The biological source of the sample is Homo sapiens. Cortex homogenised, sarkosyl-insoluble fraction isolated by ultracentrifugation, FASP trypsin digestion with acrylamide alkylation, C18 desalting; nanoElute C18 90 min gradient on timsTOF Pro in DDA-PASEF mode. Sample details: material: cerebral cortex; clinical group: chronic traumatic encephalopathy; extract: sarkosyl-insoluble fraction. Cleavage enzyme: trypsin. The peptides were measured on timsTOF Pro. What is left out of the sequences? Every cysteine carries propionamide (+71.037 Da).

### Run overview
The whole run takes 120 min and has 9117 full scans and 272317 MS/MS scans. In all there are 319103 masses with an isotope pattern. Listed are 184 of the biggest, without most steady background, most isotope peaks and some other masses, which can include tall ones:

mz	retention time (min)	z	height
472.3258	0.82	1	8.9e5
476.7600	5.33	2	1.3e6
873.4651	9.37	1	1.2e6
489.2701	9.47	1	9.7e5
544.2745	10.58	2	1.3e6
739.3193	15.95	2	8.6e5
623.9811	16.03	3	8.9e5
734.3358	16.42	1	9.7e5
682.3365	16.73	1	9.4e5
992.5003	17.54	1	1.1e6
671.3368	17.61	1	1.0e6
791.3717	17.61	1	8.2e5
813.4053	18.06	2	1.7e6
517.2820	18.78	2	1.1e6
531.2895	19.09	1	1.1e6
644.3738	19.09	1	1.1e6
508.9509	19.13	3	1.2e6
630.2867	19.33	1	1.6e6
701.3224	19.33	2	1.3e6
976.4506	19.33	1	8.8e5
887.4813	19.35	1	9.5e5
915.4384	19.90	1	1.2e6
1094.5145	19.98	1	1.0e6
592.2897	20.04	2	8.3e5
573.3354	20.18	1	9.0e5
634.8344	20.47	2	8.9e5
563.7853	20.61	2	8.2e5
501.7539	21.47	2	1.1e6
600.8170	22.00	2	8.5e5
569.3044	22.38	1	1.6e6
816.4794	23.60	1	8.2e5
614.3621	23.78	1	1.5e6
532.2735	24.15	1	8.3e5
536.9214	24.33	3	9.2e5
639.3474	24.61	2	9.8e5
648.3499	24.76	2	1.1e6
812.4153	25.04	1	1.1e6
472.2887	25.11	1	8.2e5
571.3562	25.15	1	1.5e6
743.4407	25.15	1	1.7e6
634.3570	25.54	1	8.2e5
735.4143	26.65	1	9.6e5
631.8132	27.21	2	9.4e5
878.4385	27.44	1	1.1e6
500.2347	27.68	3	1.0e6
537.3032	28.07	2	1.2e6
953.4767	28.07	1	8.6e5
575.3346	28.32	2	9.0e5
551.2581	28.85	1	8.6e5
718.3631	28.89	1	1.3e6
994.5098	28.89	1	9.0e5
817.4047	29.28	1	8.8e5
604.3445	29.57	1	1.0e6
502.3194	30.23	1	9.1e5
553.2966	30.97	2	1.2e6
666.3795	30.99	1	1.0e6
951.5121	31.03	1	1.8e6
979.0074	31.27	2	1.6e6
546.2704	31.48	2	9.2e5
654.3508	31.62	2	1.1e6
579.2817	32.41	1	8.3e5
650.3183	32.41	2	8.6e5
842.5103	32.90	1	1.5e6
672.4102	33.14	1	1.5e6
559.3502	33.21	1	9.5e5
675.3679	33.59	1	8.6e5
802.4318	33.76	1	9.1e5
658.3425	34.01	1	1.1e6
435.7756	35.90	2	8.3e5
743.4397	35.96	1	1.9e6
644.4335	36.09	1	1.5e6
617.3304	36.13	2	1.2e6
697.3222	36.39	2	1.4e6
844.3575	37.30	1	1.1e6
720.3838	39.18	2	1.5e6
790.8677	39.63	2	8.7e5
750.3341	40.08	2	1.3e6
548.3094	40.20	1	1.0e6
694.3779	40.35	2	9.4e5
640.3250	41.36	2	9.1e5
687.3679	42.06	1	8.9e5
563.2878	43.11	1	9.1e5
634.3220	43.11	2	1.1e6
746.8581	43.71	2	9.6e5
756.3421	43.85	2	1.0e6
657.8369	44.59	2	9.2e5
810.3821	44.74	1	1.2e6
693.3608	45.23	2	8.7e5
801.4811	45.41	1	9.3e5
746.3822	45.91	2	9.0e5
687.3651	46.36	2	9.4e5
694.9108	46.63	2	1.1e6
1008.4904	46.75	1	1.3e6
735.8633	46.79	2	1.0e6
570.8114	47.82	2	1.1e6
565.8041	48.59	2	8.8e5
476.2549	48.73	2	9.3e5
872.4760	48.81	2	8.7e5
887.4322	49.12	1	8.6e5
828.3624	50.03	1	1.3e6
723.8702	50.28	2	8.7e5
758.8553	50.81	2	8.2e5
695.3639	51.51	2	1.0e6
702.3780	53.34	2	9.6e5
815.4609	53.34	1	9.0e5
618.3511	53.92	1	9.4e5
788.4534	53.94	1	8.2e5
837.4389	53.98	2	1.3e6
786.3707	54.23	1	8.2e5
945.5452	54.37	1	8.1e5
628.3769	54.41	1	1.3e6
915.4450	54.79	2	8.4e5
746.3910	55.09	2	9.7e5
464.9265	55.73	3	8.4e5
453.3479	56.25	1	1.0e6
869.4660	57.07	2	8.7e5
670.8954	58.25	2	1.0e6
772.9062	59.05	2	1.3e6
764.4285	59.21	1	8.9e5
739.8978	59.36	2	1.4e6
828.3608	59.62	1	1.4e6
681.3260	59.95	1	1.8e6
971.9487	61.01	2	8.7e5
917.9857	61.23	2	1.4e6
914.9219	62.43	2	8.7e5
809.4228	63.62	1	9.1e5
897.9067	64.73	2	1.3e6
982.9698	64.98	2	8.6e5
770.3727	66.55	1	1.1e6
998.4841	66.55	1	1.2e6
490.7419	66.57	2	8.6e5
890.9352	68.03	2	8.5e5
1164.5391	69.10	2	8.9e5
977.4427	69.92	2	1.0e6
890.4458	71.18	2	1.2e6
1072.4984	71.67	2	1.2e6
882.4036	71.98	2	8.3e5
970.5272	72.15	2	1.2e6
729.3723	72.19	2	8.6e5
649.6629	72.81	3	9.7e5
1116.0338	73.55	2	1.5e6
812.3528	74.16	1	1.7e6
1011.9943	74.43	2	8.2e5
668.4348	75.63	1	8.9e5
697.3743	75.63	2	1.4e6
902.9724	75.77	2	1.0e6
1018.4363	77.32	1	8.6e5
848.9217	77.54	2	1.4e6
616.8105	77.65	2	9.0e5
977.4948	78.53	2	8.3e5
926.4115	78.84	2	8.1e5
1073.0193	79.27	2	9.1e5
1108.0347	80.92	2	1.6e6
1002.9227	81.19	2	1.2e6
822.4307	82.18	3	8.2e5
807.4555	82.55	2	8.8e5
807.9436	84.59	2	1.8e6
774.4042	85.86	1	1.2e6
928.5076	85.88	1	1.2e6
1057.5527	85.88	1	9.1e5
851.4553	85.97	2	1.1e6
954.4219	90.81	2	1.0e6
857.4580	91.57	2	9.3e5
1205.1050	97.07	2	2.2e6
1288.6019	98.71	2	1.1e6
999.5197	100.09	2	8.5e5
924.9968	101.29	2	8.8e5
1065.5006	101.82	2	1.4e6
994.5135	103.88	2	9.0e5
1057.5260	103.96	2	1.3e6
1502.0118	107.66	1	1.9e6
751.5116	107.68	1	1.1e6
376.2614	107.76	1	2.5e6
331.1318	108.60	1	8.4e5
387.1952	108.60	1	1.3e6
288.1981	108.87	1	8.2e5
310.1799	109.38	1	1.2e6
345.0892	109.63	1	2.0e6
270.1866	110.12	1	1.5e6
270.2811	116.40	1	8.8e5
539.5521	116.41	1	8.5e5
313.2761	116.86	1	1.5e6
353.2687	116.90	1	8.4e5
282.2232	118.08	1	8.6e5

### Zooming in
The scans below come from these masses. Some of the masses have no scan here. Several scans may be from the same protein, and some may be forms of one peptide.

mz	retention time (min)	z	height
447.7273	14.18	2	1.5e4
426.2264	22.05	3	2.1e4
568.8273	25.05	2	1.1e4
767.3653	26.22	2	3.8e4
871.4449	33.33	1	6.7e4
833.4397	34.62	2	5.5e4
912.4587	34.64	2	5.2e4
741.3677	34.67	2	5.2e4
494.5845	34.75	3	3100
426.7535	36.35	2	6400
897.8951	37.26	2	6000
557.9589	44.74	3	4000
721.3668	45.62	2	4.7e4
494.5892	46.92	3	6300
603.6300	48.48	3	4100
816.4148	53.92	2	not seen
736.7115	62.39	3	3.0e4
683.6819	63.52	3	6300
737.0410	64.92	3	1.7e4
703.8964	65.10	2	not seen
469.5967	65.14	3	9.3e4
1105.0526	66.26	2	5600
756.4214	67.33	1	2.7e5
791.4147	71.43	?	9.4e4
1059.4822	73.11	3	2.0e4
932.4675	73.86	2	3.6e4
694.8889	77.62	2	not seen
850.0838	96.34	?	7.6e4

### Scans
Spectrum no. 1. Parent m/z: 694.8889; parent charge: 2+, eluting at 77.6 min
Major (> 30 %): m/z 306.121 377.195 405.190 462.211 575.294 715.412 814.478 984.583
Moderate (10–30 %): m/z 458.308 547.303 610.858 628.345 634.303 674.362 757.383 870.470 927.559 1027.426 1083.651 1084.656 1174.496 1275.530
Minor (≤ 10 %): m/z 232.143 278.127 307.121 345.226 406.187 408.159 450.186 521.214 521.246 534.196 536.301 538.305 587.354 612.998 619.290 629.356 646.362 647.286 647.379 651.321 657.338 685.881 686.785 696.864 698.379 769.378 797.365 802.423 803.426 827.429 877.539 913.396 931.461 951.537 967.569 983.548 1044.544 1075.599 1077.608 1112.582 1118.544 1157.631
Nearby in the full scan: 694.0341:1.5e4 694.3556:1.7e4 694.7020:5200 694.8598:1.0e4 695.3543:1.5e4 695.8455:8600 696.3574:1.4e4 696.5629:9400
Fragment annotation: 232.143 is y2 +GR, 345.226 is y3 +L, 458.308 is y4 +L, 587.354 is y5 +E, 715.412 is y6 +Q, 814.478 is y7 +V, 927.559 is y8 +L, 984.583 is y9 +G, 1083.651 is y10 +V, 610.858 is y11(2+) +H, 306.121 is b3 +(pyro)-EGH, 405.190 is b4 +V, 462.211 is b5 +G, 575.294 is b6 +L, 674.362 is b7 +V, 802.423 is b8 +Q, 931.461 is b9 +E, 1044.544 is b10 +L, 1157.631 is b11 +L, 698.379 is y6-NH3, 967.569 is y9-NH3, 278.127 is a3, 377.195 is a4, 547.303 is a6, 685.881 is parent-H2O(2+), 1084.656 is y10 isotope
Proposed peptides: {"(pyro)-EGHVGLVQELLGR": "likely"}
Protein: Ankyrin-2 (ANK2, Q01484), if the peptide is right

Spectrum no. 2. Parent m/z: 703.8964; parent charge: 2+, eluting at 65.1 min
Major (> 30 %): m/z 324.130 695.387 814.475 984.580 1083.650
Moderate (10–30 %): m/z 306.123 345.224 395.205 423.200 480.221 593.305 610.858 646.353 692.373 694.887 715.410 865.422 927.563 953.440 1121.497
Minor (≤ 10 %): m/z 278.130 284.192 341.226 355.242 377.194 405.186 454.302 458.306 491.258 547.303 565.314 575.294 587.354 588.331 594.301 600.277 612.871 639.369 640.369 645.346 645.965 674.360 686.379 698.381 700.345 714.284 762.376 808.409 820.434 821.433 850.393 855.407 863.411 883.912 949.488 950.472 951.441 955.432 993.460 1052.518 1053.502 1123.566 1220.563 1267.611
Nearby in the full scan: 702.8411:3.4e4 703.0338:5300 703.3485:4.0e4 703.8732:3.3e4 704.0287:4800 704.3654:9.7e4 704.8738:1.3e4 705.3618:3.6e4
Fragment annotation: 345.224 is y3 +LGR, 458.306 is y4 +L, 587.354 is y5 +E, 715.410 is y6 +Q, 814.475 is y7 +V, 927.563 is y8 +L, 984.580 is y9 +G, 1083.650 is y10 +V, 610.858 is y11(2+) +H, 639.369 is y12(2+) +G, 324.130 is b3 +EGH, 423.200 is b4 +V, 480.221 is b5 +G, 593.305 is b6 +L, 692.373 is b7 +V, 820.434 is b8 +Q, 949.488 is b9 +E, 588.331 is b11(2+) +LL, 698.381 is y6-NH3, 306.123 is b3-H2O, 405.186 is b4-H2O, 575.294 is b6-H2O, 674.360 is b7-H2O, 395.205 is a4, 694.887 is parent-H2O(2+), 695.387 is parent-NH3(2+)
Proposed peptides: {"EGHVGLVQELLGR": "near certain"}
Protein: Ankyrin-2 (ANK2, Q01484)

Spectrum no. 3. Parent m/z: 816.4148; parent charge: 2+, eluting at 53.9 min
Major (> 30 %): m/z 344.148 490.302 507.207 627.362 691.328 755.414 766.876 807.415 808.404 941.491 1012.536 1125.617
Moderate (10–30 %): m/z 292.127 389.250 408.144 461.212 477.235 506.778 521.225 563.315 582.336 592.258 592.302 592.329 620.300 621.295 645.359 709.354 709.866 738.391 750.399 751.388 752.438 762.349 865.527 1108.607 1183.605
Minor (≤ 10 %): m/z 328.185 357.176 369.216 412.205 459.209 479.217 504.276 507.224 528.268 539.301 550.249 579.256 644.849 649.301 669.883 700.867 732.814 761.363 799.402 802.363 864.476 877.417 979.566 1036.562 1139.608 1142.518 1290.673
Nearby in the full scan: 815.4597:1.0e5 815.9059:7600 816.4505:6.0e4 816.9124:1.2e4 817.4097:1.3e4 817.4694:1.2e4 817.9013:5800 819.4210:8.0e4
Fragment annotation: 389.250 is y3 +TLR, 490.302 is y4 +T, 627.362 is y5 +H, 755.414 is y6 +Q, 941.491 is y7 +W, 1012.536 is y8 +A, 506.778 is y8(2+), 1125.617 is y9 +L, 563.315 is y9(2+), 644.849 is y10(2+) +Y, 709.354 is y11(2+) +E, 766.876 is y12(2+) +D, 344.148 is b3 +VDE, 507.207 is b4 +Y, 620.300 is b5 +L, 691.328 is b6 +A, 877.417 is b7 +W, 1142.518 is b9 +QH, 738.391 is y6-NH3, 1108.607 is y9-NH3, 479.217 is a4, 592.302 is a5, 807.415 is parent-H2O(2+), 408.144 is int. DEY, 477.235 is int. EYLA, 521.225 is int. DEYL
Proposed peptides: {"VDEYLAWQHTTLR": "near certain"}
Protein: Glutathione S-transferase theta-1 (GSTT1, P30711)

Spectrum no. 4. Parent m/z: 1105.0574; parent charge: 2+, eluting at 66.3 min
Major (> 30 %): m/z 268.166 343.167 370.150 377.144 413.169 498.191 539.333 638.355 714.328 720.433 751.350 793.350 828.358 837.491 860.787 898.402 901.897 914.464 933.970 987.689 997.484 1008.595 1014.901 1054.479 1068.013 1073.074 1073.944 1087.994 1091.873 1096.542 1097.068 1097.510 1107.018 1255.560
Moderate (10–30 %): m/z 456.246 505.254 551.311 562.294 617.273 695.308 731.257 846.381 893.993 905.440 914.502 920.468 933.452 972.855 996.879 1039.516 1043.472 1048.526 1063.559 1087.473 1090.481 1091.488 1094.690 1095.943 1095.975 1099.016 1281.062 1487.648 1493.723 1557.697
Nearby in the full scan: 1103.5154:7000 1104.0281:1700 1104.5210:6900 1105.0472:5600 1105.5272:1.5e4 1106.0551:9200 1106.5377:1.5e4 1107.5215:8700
Fragment annotation: none made
Proposed peptides: no confident match

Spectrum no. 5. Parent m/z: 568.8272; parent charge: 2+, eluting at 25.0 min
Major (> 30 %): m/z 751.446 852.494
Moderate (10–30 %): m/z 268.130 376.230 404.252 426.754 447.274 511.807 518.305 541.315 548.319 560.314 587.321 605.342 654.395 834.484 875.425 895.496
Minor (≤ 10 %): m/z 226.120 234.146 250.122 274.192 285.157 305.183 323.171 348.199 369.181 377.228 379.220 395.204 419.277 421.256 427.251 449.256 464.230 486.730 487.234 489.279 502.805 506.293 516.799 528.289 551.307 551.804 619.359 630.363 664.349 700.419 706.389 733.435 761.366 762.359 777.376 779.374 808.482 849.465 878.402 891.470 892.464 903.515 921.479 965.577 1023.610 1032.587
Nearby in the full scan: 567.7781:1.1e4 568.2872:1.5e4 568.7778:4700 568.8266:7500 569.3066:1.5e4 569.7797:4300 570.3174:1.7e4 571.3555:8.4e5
Fragment annotation: 234.146 is y2 +SK, 305.183 is y3 +A, 404.252 is y4 +V, 541.315 is y5 +H, 654.395 is y6 +L, 751.446 is y7 +P, 376.230 is y7(2+), 852.494 is y8 +T, 426.754 is y8(2+), 965.577 is y9 +I, 511.807 is y10(2+) +G, 285.157 is b3 +NGI, 903.515 is b9, 733.435 is y7-H2O, 834.484 is y8-H2O, 502.805 is y10-H2O(2+), 268.130 is b3-NH3, 369.181 is b4-NH3, 560.314 is parent-NH3(2+), 395.204 is int. HVAS, 421.256 is int. LHVA, 447.274 is int. PLHV, 605.342 is int. PLHVAS
Proposed peptides: {"NGITPLHVASK": "near certain"}
Protein: Ankyrin-2 (ANK2, Q01484)

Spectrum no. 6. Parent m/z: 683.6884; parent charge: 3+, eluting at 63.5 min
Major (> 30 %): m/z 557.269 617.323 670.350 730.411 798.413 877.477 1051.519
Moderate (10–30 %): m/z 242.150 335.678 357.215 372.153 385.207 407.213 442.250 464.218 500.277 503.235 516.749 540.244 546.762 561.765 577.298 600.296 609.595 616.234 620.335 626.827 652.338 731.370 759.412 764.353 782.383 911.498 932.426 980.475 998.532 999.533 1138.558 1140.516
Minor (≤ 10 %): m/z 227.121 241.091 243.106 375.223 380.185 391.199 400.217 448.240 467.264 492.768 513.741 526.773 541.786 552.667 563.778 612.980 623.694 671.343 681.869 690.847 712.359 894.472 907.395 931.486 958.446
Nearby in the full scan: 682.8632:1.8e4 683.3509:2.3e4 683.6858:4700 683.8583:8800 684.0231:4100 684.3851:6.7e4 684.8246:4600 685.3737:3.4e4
Fragment annotation: 375.223 is y3 +EVK, 617.323 is y5 +NQ, 730.411 is y6 +I, 877.477 is y7 +F, 1051.519 is y8 +C, 1138.558 is y9 +S, 557.269 is b5, 670.350 is b6 +L, 335.678 is b6(2+), 798.413 is b7 +Q, 911.498 is b8 +L, 998.532 is b9 +S, 357.215 is y3-H2O, 600.296 is y5-NH3, 540.244 is b5-NH3, 652.338 is b6-H2O, 391.199 is b7-NH3(2+), 894.472 is b8-NH3, 242.150 is int. QL, 372.153 is int. ENQ
Proposed peptides: {"GKENQLQLSCFINQEVK": "near certain"}
Protein: Ubiquitin carboxyl-terminal hydrolase 14 (USP14, P54578)

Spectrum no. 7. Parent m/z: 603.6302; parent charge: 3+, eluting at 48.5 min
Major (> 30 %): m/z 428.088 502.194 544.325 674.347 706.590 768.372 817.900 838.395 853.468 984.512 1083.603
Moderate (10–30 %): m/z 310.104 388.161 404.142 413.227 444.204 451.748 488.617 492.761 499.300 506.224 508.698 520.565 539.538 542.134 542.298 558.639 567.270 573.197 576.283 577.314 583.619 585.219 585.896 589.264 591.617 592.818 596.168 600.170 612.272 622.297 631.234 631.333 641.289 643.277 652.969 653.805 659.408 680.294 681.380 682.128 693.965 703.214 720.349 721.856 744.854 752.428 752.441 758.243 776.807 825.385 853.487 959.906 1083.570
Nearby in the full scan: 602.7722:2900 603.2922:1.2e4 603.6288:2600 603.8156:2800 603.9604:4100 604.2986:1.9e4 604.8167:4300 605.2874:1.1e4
Fragment annotation: 544.325 is y4, 681.380 is y5 +H, 752.428 is y6 +A, 853.468 is y7 +T, 984.512 is y8 +M, 492.761 is y8(2+), 1083.570 is y9 +V, 542.298 is y9(2+), 592.818 is y10(2+) +T, 674.347 is y11(2+) +Y, 817.900 is y14(2+) +TGE
Proposed peptides: {"SSTGEYTVMTAHFHLK": "near certain"}
Protein: Gamma-aminobutyric acid receptor subunit alpha-2 (GABRA2, P47869)

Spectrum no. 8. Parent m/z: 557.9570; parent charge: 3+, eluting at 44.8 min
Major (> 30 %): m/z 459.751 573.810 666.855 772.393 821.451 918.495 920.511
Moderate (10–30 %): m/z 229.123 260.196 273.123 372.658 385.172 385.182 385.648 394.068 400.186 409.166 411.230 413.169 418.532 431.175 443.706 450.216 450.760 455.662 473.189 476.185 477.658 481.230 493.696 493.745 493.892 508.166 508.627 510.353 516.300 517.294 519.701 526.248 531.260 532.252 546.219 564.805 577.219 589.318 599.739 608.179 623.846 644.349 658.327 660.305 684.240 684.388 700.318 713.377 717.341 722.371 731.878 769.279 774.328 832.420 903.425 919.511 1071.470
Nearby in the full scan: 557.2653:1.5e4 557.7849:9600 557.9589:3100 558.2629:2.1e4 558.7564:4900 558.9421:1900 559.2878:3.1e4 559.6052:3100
Fragment annotation: 260.196 is y2 +IK, 684.388 is y5 +CHL, 821.451 is y6 +H, 411.230 is y6(2+), 918.495 is y7 +P, 459.751 is y7(2+), 516.300 is y8(2+) +L, 573.810 is y9(2+) +D, 666.855 is y11(2+) +SV, 722.371 is y12(2+) +E(-h2o), 229.123 is b2 +EV, 526.248 is b5 +E(-h2o)SV, 564.805 is y9-H2O(2+), 713.377 is y12-H2O(2+), 409.166 is b4-H2O, 413.169 is int. E(-h2o)SVD, 772.393 is int. PHCHLI
Proposed peptides: {"EVE(-h2o)SVDLPHCHLIK": "likely"}
Protein: Serum paraoxonase/arylesterase 2 (PON2, Q15165), if the peptide is right

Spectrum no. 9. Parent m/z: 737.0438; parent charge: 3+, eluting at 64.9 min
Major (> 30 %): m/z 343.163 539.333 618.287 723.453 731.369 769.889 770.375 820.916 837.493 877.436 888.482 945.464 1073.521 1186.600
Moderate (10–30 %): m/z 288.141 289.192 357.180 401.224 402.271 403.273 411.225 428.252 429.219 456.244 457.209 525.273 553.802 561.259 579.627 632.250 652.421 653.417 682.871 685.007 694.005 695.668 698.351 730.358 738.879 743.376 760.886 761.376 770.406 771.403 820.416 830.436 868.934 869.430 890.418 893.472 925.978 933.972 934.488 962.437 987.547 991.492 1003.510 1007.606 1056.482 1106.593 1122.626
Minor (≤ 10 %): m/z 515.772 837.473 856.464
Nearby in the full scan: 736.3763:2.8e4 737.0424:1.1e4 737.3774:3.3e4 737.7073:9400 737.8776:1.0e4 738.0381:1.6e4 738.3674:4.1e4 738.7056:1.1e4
Fragment annotation: 289.192 is y3 +AAK, 402.271 is y4 +L, 539.333 is y5 +H, 652.421 is y6 +L, 723.453 is y7 +A, 837.493 is y8 +N, 1007.606 is y10 +GL, 1122.626 is y11 +N(deam), 682.871 is y13(2+) +NQ, 769.889 is y14(2+) +C, 820.416 is y15(2+) +T, 877.436 is y16(2+) +N, 933.972 is y17(2+) +I, 991.492 is y18(2+) +D, 343.163 is b4, 456.244 is b5 +I, 761.376 is y14-NH3(2+), 868.934 is y16-NH3(2+), 428.252 is a5, 731.369 is parent-NH3(3+), 820.916 is y15(2+) isotope, 869.430 is y16-NH3(2+) isotope
Proposed peptides: {"GGIDINTCNQN(deam)GLNALHLAAK": "near certain"}
Protein: Ankyrin-2 (ANK2, Q01484)

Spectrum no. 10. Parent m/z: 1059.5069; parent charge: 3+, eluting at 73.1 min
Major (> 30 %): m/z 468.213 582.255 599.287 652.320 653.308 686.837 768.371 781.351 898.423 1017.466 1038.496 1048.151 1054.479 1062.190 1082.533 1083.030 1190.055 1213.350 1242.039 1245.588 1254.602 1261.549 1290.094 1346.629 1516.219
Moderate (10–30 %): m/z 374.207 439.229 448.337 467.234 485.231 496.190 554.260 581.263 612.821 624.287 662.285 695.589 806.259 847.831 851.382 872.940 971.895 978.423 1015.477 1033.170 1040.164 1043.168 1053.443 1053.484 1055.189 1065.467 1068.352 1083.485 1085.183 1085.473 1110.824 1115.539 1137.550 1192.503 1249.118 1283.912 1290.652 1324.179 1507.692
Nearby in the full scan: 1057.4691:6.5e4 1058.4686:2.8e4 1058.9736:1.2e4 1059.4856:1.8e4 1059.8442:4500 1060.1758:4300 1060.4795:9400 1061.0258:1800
Fragment annotation: 1082.533 is y9, 612.821 is y11(2+) +AA, 872.940 is y15(2+), 1190.055 is y21(2+), 1346.629 is y24(2+) +NAQ, 485.231 is b5, 599.287 is b6 +N, 1137.550 is y20-H2O(2+), 1245.588 is y22-NH3(2+), 467.234 is b5-H2O, 468.213 is b5-NH3, 581.263 is b6-H2O, 582.255 is b6-NH3, 781.351 is b8-NH3, 1053.484 is parent-H2O(3+), 374.207 is int. PLY
Proposed peptides: {"EGANINAQSQNGFTPLYM(ox)AAQEN(deam)HIDVVK": "long shot", "EGANINAQSQNGFTPLYM(ox)AAQ(deam)ENHIDVVK": "long shot", "EGANINAQSQN(deam)GFTPLYM(ox)AAQENHIDVVK": "long shot"}
Protein: Ankyrin-2 (ANK2, Q01484), if the peptide is right

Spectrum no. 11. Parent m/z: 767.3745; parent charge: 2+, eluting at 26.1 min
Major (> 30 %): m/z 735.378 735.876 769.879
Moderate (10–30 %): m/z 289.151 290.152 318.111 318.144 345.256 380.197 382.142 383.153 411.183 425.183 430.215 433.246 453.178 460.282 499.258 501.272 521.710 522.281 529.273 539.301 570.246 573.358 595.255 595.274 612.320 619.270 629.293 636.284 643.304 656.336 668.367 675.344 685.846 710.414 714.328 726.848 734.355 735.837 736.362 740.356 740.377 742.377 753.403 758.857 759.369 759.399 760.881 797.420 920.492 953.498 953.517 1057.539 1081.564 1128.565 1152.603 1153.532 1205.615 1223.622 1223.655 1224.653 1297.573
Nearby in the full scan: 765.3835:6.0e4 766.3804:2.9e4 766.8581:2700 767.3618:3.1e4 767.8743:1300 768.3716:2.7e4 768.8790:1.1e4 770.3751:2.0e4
Fragment annotation: 345.256 is y3 +VVK, 460.282 is y4 +D, 573.358 is y5 +I, 710.414 is y6 +H, 953.498 is y8 +EN, 1081.564 is y9 +Q, 1152.603 is y10 +A, 1223.622 is y11 +A, 612.320 is y11(2+), 685.846 is y12(2+) +M(ox), 382.142 is b3 +YM(ox)A, 453.178 is b4 +A, 595.255 is b10(2+), 1205.615 is y11-H2O, 318.144 is b3-CH4SO, 636.284 is b11-NH3(2+), 425.183 is a4, 758.857 is parent-NH3(2+)
Proposed peptides: {"YM(ox)AAQENHIDVVK": "near certain"}
Protein: Ankyrin-2 (ANK2, Q01484)

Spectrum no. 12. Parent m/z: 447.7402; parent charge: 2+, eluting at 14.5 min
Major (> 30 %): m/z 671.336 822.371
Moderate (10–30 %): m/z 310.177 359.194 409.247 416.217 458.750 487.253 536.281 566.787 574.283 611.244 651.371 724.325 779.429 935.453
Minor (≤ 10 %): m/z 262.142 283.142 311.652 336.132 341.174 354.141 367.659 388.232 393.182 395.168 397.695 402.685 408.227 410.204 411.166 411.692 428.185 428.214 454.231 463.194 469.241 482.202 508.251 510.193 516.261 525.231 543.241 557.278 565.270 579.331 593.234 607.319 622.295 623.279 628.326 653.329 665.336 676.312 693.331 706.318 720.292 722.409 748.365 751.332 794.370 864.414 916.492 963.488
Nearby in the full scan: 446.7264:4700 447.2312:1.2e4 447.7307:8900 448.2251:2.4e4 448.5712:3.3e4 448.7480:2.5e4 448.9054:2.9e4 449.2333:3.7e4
Fragment annotation: none made
Proposed peptides: unassigned

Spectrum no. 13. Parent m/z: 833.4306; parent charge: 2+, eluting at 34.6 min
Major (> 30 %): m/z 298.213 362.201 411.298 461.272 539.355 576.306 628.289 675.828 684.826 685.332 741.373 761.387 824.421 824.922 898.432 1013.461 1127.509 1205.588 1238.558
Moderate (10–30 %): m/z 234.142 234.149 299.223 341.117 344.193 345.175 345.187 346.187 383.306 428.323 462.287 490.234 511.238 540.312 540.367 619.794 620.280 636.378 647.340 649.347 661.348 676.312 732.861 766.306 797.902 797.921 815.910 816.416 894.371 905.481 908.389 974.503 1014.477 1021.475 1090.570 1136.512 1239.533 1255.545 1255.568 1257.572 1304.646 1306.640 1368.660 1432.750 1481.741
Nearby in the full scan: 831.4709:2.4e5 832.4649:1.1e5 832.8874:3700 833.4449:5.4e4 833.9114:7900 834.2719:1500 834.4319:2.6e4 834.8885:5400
Fragment annotation: 234.142 is y2 +SK, 362.201 is y3 +Q, 461.272 is y4 +V, 576.306 is y5 +D, 647.340 is y6 +A, 761.387 is y7 +N, 898.432 is y8 +H, 1013.461 is y9 +D, 1127.509 is y10 +N, 1255.568 is y11 +Q, 628.289 is y11(2+), 1368.660 is y12 +L, 684.826 is y12(2+), 1481.741 is y13 +L, 741.373 is y13(2+), 797.921 is y14(2+) +L, 298.213 is b3 +ALL, 411.298 is b4 +L, 539.355 is b5 +Q, 905.481 is b8 +NDH, 1090.570 is b10 +NA, 1205.588 is b11 +D, 1304.646 is b12 +V, 344.193 is y3-H2O, 345.175 is y3-NH3, 1238.558 is y11-NH3, 675.828 is y12-H2O(2+), 676.312 is y12-NH3(2+), 732.861 is y13-NH3(2+), 636.378 is b6-NH3, 824.421 is parent-H2O(2+), 824.922 is parent-NH3(2+), 685.332 is y12(2+) isotope
Proposed peptides: {"ALLLQNDHNADVQSK": "near certain"}
Protein: Ankyrin-2 (ANK2, Q01484)

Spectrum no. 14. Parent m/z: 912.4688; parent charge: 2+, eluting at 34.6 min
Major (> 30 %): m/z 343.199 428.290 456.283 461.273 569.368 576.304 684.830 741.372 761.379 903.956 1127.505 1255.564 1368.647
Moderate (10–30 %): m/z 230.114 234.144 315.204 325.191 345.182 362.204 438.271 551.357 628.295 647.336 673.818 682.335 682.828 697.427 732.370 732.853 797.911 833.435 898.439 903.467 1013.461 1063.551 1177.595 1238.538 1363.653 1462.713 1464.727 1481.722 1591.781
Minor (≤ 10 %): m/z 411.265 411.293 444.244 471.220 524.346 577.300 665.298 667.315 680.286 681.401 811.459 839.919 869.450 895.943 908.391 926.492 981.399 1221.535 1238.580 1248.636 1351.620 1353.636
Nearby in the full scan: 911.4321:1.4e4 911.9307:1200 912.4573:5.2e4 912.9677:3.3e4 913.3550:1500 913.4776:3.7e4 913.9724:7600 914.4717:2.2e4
Relative to scan 13, the neutral mass is about 158.08 Da heavier. The two peak together, so the shorter may have broken off the longer in the ion source. The peaks in common include scan 13's y10, y11, y11(2+), y12, y12(2+), y13, y13(2+) and y14(2+). Moved by the same mass: that scan's b3 to 456.283 (b5 here), b4 to 569.368 (b6 here), b5 to 697.427 (b7 here), b8 to 1063.551 (b10 here), b10 to 1248.636 (b12 here).
Fragment annotation: 234.144 is y2 +SK, 362.204 is y3 +Q, 461.273 is y4 +V, 576.304 is y5 +D, 647.336 is y6 +A, 761.379 is y7 +N, 898.439 is y8 +H, 1013.461 is y9 +D, 1127.505 is y10 +N, 1255.564 is y11 +Q, 628.295 is y11(2+), 1368.647 is y12 +L, 684.830 is y12(2+), 1481.722 is y13 +L, 741.372 is y13(2+), 797.911 is y14(2+) +L, 833.435 is y15(2+) +A, 230.114 is b3 +SAA, 343.199 is b4 +L, 456.283 is b5 +L, 569.368 is b6 +L, 697.427 is b7 +Q, 811.459 is b8 +N, 926.492 is b9 +D, 1063.551 is b10 +H, 1177.595 is b11 +N, 1248.636 is b12 +A, 1363.653 is b13 +D, 682.335 is b13(2+), 1462.713 is b14 +V, 345.182 is y3-NH3, 444.244 is y4-NH3, 1238.538 is y11-NH3, 1351.620 is y12-NH3, 1464.727 is y13-NH3, 732.370 is y13-H2O(2+), 732.853 is y13-NH3(2+), 325.191 is b4-H2O, 438.271 is b5-H2O, 551.357 is b6-H2O, 673.818 is b13-NH3(2+), 315.204 is a4, 428.290 is a5, 903.467 is parent-H2O(2+), 903.956 is parent-NH3(2+), 471.220 is int. LQND
Proposed peptides: {"SAALLLQNDHNADVQSK": "near certain"}
Protein: Ankyrin-2 (ANK2, Q01484)

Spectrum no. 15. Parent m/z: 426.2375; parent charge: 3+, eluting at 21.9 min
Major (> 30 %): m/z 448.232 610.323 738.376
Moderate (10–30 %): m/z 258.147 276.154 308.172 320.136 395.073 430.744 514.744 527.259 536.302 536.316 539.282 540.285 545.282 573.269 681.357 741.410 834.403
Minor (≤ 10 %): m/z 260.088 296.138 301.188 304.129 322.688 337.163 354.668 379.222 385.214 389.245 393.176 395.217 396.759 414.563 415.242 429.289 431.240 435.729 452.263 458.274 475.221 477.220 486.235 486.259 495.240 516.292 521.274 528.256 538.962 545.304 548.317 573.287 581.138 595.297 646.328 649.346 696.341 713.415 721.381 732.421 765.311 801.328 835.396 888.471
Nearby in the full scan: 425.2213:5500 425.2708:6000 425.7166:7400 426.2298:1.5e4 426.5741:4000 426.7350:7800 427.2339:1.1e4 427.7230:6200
Fragment annotation: 276.154 is y2 +EK, 389.245 is y3 +I, 536.302 is y4 +F, 732.421 is y6 +PV, 415.242 is y7(2+) +P, 320.136 is b3 +(pyro)-EAH, 448.232 is b4 +K, 545.282 is b5 +P, 741.410 is b7 +PV, 888.471 is b8 +F, 258.147 is y2-H2O, 528.256 is b5-NH3, 435.729 is b8-H2O(2+)
Proposed peptides: {"(pyro)-EAHKPPVFIEK": "toss-up"}
Protein: Palladin (PALLD, Q8WX93), if the peptide is right

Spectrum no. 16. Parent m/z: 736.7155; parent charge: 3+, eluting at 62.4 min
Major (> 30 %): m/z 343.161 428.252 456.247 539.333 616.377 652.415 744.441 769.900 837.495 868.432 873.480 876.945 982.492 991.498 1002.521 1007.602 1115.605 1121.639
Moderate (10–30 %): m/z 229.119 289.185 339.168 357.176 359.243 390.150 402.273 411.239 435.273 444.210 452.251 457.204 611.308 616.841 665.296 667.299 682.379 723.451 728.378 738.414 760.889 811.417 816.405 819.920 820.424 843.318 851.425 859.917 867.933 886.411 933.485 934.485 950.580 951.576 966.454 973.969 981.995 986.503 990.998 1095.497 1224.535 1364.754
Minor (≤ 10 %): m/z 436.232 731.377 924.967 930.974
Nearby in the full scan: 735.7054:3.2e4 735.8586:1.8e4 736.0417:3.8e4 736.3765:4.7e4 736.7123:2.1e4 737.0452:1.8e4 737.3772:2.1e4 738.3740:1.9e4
Relative to scan 9, the neutral mass is about 0.98 Da lighter. Shared peaks include scan 9's b5, y3, y4, y5, y6, y7, y8 and y10. Shifted by that mass, divided by the ion's charge: that scan's y11 to 1121.639, y13(2+) to 682.379, y15(2+) to 819.920, y16(2+) to 876.945, y17(2+) to 933.485.
Fragment annotation: 289.185 is y3 +AAK, 402.273 is y4 +L, 539.333 is y5 +H, 652.415 is y6 +L, 723.451 is y7 +A, 837.495 is y8 +N, 950.580 is y9 +L, 1007.602 is y10 +G, 1121.639 is y11 +N, 682.379 is y13(2+) +NQ, 819.920 is y15(2+) +TC, 876.945 is y16(2+) +N, 933.485 is y17(2+) +I, 990.998 is y18(2+) +D, 343.161 is b4, 456.247 is b5 +I, 616.841 is y12-NH3(2+), 760.889 is y14-NH3(2+), 811.417 is y15-NH3(2+), 867.933 is y16-H2O(2+), 868.432 is y16-NH3(2+), 924.967 is y17-NH3(2+), 981.995 is y18-H2O(2+), 982.492 is y18-NH3(2+), 428.252 is a5, 229.119 is int. ID, 435.273 is int. ALHL, 436.232 is int. NALH, 444.210 is int. DINT, 820.424 is y15(2+) isotope, 991.498 is y18(2+) isotope
Proposed peptides: {"GGIDINTCNQNGLNALHLAAK": "near certain"}
Protein: Ankyrin-2 (ANK2, Q01484)
Probable co-eluting peptide: ENLLEEQGSIALR (2+), giving 357.176 is b3, 359.243 is y3, 616.377 is y6, 744.441 is y7, 873.480 is y8, 1002.521 is y9, 1115.605 is y10

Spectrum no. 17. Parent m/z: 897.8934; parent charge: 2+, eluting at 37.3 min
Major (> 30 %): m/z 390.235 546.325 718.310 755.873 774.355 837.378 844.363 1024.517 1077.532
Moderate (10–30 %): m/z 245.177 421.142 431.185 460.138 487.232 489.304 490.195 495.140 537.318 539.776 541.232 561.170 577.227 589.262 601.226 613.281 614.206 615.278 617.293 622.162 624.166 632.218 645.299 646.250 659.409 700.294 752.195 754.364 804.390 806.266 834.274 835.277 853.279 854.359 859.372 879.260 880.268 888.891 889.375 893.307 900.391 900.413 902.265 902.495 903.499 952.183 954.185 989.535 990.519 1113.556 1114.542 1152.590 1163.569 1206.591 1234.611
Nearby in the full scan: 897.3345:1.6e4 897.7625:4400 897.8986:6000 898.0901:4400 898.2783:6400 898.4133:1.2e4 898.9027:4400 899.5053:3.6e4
Fragment annotation: none made
Proposed peptides: none found

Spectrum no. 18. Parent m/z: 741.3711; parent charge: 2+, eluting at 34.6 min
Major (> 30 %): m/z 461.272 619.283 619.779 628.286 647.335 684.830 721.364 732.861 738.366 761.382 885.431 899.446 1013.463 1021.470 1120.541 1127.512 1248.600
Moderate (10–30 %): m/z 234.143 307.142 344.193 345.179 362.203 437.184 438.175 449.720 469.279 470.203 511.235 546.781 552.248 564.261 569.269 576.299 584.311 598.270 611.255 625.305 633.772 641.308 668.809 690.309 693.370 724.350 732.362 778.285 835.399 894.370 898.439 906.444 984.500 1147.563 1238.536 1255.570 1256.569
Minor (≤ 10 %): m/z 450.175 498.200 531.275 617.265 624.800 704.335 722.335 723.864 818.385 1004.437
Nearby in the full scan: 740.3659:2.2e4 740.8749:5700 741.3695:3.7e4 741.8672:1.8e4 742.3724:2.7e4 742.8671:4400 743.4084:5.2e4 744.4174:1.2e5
Compared with scan 13, this peptide measures about 184.12 Da lighter. Shared peaks include that scan's y6, y7, y8, y9, y10, y11, y11(2+) and y12(2+). Shifted by that mass: that scan's b8 to 721.364 (b6 here), b10 to 906.444 (b8 here), b11 to 1021.470 (b9 here), b12 to 1120.541 (b10 here).
Fragment annotation: 234.143 is y2 +SK, 362.203 is y3 +Q, 461.272 is y4 +V, 576.299 is y5 +D, 647.335 is y6 +A, 761.382 is y7 +N, 898.439 is y8 +H, 449.720 is y8(2+), 1013.463 is y9 +D, 1127.512 is y10 +N, 564.261 is y10(2+), 1255.570 is y11 +Q, 628.286 is y11(2+), 684.830 is y12(2+) +L, 469.279 is b4, 584.311 is b5 +D, 721.364 is b6 +H, 835.399 is b7 +N, 906.444 is b8 +A, 1021.470 is b9 +D, 511.235 is b9(2+), 1120.541 is b10 +V, 1248.600 is b11 +Q, 624.800 is b11(2+), 344.193 is y3-H2O, 345.179 is y3-NH3, 1238.536 is y11-NH3, 619.283 is y11-H2O(2+), 619.779 is y11-NH3(2+), 704.335 is b6-NH3, 818.385 is b7-NH3, 1004.437 is b9-NH3, 693.370 is a6, 732.362 is parent-H2O(2+), 732.861 is parent-NH3(2+), 438.175 is int. DHNA, 625.305 is b11(2+) isotope, 899.446 is y8 isotope, 1256.569 is y11 isotope
Proposed peptides: {"LLQNDHNADVQSK": "near certain"}
Protein: Ankyrin-2 (ANK2, Q01484)

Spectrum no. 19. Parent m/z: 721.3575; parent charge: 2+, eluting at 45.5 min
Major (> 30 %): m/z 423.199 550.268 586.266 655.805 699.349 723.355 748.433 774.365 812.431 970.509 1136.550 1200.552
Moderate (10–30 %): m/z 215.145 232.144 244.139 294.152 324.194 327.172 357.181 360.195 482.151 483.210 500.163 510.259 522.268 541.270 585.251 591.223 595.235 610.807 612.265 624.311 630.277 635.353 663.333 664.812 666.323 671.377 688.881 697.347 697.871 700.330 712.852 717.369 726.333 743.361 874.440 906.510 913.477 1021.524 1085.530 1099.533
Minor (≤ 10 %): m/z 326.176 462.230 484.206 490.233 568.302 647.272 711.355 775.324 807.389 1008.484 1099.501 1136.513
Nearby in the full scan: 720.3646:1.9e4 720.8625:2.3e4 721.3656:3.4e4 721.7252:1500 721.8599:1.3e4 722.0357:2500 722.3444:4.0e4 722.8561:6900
Fragment annotation: 423.199 is y3 +TM(ox)R, 586.266 is y4 +Y, 699.349 is y5 +L, 812.431 is y6 +L, 913.477 is y7 +T, 970.509 is y8 +G, 1085.530 is y9 +D, 1200.552 is y10 +D, 664.812 is y11(2+) +Q, 357.181 is b3 +IQD, 630.277 is b6 +DGT, 743.361 is b7 +L, 522.268 is y4-CH4SO, 635.353 is y5-CH4SO, 748.433 is y6-CH4SO, 906.510 is y8-CH4SO, 655.805 is y11-H2O(2+), 612.265 is b6-H2O, 726.333 is b7-NH3, 712.852 is parent-NH3(2+)
Proposed peptides: {"IQDDGTLLYTM(ox)R": "near certain"}
Protein: Gamma-aminobutyric acid receptor subunit alpha-2 (GABRA2, P47869)

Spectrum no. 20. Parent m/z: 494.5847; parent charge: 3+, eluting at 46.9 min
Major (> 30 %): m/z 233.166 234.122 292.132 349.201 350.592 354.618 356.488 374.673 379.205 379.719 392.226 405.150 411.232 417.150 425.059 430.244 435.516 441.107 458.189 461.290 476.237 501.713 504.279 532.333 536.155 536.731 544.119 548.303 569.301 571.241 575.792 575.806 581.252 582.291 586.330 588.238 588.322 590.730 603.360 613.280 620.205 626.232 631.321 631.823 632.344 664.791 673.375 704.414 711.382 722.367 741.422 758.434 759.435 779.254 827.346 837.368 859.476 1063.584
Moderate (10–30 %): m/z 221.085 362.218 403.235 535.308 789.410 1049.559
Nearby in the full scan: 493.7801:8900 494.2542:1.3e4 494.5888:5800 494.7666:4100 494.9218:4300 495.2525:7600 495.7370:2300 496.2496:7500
Fragment annotation: 411.232 is y4, 548.303 is y5 +H, 758.434 is y7 +PL, 379.719 is y7(2+), 859.476 is y8 +T, 430.244 is y8(2+), 1063.584 is y10 +GF, 575.806 is y11(2+) +S, 631.321 is y12-H2O(2+), 458.189 is b5-H2O, 292.132 is int. SGF, 461.290 is int. PLHI, 603.360 is int. PLHIAA, 631.823 is y12-H2O(2+) isotope
Proposed peptides: {"TTESGFTPLHIAAH": "likely"}
Protein: Ankyrin-2 (ANK2, Q01484), if the peptide is right

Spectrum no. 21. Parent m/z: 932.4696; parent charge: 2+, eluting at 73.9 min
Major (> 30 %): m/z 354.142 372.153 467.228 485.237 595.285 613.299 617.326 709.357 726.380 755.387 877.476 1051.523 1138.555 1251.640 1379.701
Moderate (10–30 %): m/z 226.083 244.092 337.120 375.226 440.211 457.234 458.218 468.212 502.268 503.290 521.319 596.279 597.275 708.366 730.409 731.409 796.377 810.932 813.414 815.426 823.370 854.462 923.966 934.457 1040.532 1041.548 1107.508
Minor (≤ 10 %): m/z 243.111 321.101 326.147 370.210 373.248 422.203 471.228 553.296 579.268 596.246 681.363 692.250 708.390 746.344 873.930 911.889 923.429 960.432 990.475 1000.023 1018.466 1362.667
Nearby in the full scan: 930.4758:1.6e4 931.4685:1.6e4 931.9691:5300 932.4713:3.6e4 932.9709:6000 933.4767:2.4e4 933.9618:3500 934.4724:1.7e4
Relative to scan 6, the neutral mass is about 185.12 Da lighter. The peaks in common include that scan's y3, y5, y6, y7, y8 and y9. Shifted by that mass: scan 6's b5 to 372.153 (b3 here), b6 to 485.237 (b4 here), b7 to 613.299 (b5 here), b8 to 726.380 (b6 here), b9 to 813.414 (b7 here).
Fragment annotation: 375.226 is y3 +EVK, 503.290 is y4 +Q, 617.326 is y5 +N, 730.409 is y6 +I, 877.476 is y7 +F, 1051.523 is y8 +C, 1138.555 is y9 +S, 1251.640 is y10 +L, 1379.701 is y11 +Q, 810.932 is y13(2+) +QL, 244.092 is b2 +EN, 372.153 is b3 +Q, 485.237 is b4 +L, 613.299 is b5 +Q, 726.380 is b6 +L, 813.414 is b7 +S, 1362.667 is y11-NH3, 226.083 is b2-H2O, 354.142 is b3-H2O, 467.228 is b4-H2O, 468.212 is b4-NH3, 595.285 is b5-H2O, 596.279 is b5-NH3, 708.366 is b6-H2O, 709.357 is b6-NH3, 796.377 is b7-NH3, 923.966 is parent-NH3(2+), 243.111 is int. NQ, 370.210 is int. QLQ
Proposed peptides: {"ENQLQLSCFINQEVK": "near certain"}
Protein: Ubiquitin carboxyl-terminal hydrolase 14 (USP14, P54578)

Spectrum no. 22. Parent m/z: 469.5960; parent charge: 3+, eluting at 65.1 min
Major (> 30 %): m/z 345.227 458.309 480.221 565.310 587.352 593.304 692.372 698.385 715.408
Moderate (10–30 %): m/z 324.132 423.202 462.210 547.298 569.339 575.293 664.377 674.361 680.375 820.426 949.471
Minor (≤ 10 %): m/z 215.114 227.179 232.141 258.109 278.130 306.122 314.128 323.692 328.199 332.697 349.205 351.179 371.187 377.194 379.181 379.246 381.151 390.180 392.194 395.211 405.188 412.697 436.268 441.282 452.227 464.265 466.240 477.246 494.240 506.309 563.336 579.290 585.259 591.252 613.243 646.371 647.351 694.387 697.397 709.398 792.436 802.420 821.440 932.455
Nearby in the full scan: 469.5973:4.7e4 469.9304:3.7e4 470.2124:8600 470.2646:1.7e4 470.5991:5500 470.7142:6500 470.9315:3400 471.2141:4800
The same neutral mass as scan 2, at another charge and at about the same time. The peaks in common include that scan's b6, b7, b8, b9, y3, y4, y5 and y6.
Fragment annotation: 232.141 is y2 +GR, 345.227 is y3 +L, 458.309 is y4 +L, 587.352 is y5 +E, 715.408 is y6 +Q, 324.132 is b3 +EGH, 423.202 is b4 +V, 480.221 is b5 +G, 593.304 is b6 +L, 692.372 is b7 +V, 820.426 is b8 +Q, 949.471 is b9 +E, 215.114 is y2-NH3, 328.199 is y3-NH3, 441.282 is y4-NH3, 569.339 is y5-H2O, 697.397 is y6-H2O, 698.385 is y6-NH3, 349.205 is y6-H2O(2+), 306.122 is b3-H2O, 405.188 is b4-H2O, 462.210 is b5-H2O, 575.293 is b6-H2O, 674.361 is b7-H2O, 802.420 is b8-H2O, 932.455 is b9-NH3, 466.240 is b9-H2O(2+), 452.227 is a5, 565.310 is a6, 664.377 is a7, 792.436 is a8, 258.109 is int. QE, 351.179 is int. GHVG
Proposed peptides: {"EGHVGLVQELLGR": "near certain"}
Protein: Ankyrin-2 (ANK2, Q01484)

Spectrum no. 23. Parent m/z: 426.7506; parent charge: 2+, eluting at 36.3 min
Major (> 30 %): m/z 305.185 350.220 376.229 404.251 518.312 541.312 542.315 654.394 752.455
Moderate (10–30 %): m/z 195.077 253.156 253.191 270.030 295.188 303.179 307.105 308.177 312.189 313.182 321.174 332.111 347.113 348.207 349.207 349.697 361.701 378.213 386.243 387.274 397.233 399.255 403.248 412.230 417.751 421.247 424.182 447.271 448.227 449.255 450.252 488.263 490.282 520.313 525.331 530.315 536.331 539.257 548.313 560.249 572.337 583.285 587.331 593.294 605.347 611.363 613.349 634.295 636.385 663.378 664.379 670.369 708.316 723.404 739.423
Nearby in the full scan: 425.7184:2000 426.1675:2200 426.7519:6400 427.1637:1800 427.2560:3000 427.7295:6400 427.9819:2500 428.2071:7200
Relative to scan 5, this peptide measures about 284.15 Da lighter. Recurring here: that scan's y3, y4, y5, y6 and y7(2+).
Fragment annotation: 305.185 is y3 +ASK, 404.251 is y4 +V, 541.312 is y5 +H, 654.394 is y6 +L, 376.229 is y7(2+) +P, 312.189 is b3 +TPL, 449.255 is b4 +H, 548.313 is b5 +V, 386.243 is y4-H2O, 636.385 is y6-H2O, 530.315 is b5-H2O, 417.751 is parent-H2O(2+), 350.220 is int. LHV, 447.271 is int. PLHV, 518.312 is int. PLHVA, 605.347 is int. PLHVAS
Proposed peptides: {"TPLHVASK": "very likely"}
Protein: Ankyrin-2 (ANK2, Q01484) (or a close relative)

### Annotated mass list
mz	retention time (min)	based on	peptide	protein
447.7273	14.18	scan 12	not assigned	-
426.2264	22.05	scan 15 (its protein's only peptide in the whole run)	(pyro)-EAHKPPVFIEK (only a guess)	PALLD, if the peptide is right (rests on one peptide)
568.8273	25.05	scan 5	NGITPLHVASK	ANK2
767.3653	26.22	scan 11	YM(ox)AAQENHIDVVK	ANK2
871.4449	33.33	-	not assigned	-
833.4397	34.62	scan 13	ALLLQNDHNADVQSK	ANK2
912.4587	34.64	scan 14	SAALLLQNDHNADVQSK	ANK2
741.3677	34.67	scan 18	LLQNDHNADVQSK	ANK2
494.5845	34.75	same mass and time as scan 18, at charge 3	LLQNDHNADVQSK	ANK2
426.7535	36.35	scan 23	TPLHVASK	ANK2 (or a close relative)
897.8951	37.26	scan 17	not assigned	-
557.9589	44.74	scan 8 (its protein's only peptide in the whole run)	EVE(-h2o)SVDLPHCHLIK (uncertain)	PON2, if the peptide is right (rests on one peptide)
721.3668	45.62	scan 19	IQDDGTLLYTM(ox)R	GABRA2
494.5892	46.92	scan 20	TTESGFTPLHIAAH (uncertain)	ANK2, if the peptide is right
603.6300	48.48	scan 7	SSTGEYTVMTAHFHLK	GABRA2
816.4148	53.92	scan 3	VDEYLAWQHTTLR	GSTT1
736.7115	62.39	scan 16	GGIDINTCNQNGLNALHLAAK	ANK2
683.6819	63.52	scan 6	GKENQLQLSCFINQEVK	USP14
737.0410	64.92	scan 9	GGIDINTCNQN(deam)GLNALHLAAK	ANK2
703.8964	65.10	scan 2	EGHVGLVQELLGR	ANK2
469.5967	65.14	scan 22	EGHVGLVQELLGR	ANK2
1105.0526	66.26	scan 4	not assigned	-
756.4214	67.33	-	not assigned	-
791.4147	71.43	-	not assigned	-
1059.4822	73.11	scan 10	EGANINAQSQNGFTPLYM(ox)AAQEN(deam)HIDVVK (only a guess)	ANK2, if the peptide is right
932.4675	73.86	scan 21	ENQLQLSCFINQEVK	USP14
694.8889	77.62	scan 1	(pyro)-EGHVGLVQELLGR (uncertain)	ANK2, if the peptide is right
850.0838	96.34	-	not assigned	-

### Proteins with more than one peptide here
- Scans 2, 5, 9, 11, 13, 14, 16, 18, 22 and 23: 8 peptides of Ankyrin-2 (ANK2, Q01484). These scans cover residues 53-86, 135-147, 207-223 and 265-275 of its 3957 residues. 1 of the peptides could also come from a close relative. Scans 1, 10 and 20 may belong here too.
- Scans 6 and 21: 2 peptides of Ubiquitin carboxyl-terminal hydrolase 14 (USP14, P54578). These scans cover residues 268-284 of its 494 residues.
- Scans 7 and 19: 2 peptides of Gamma-aminobutyric acid receptor subunit alpha-2 (GABRA2, P47869). These scans cover residues 148-159 and 232-247 of its 451 residues.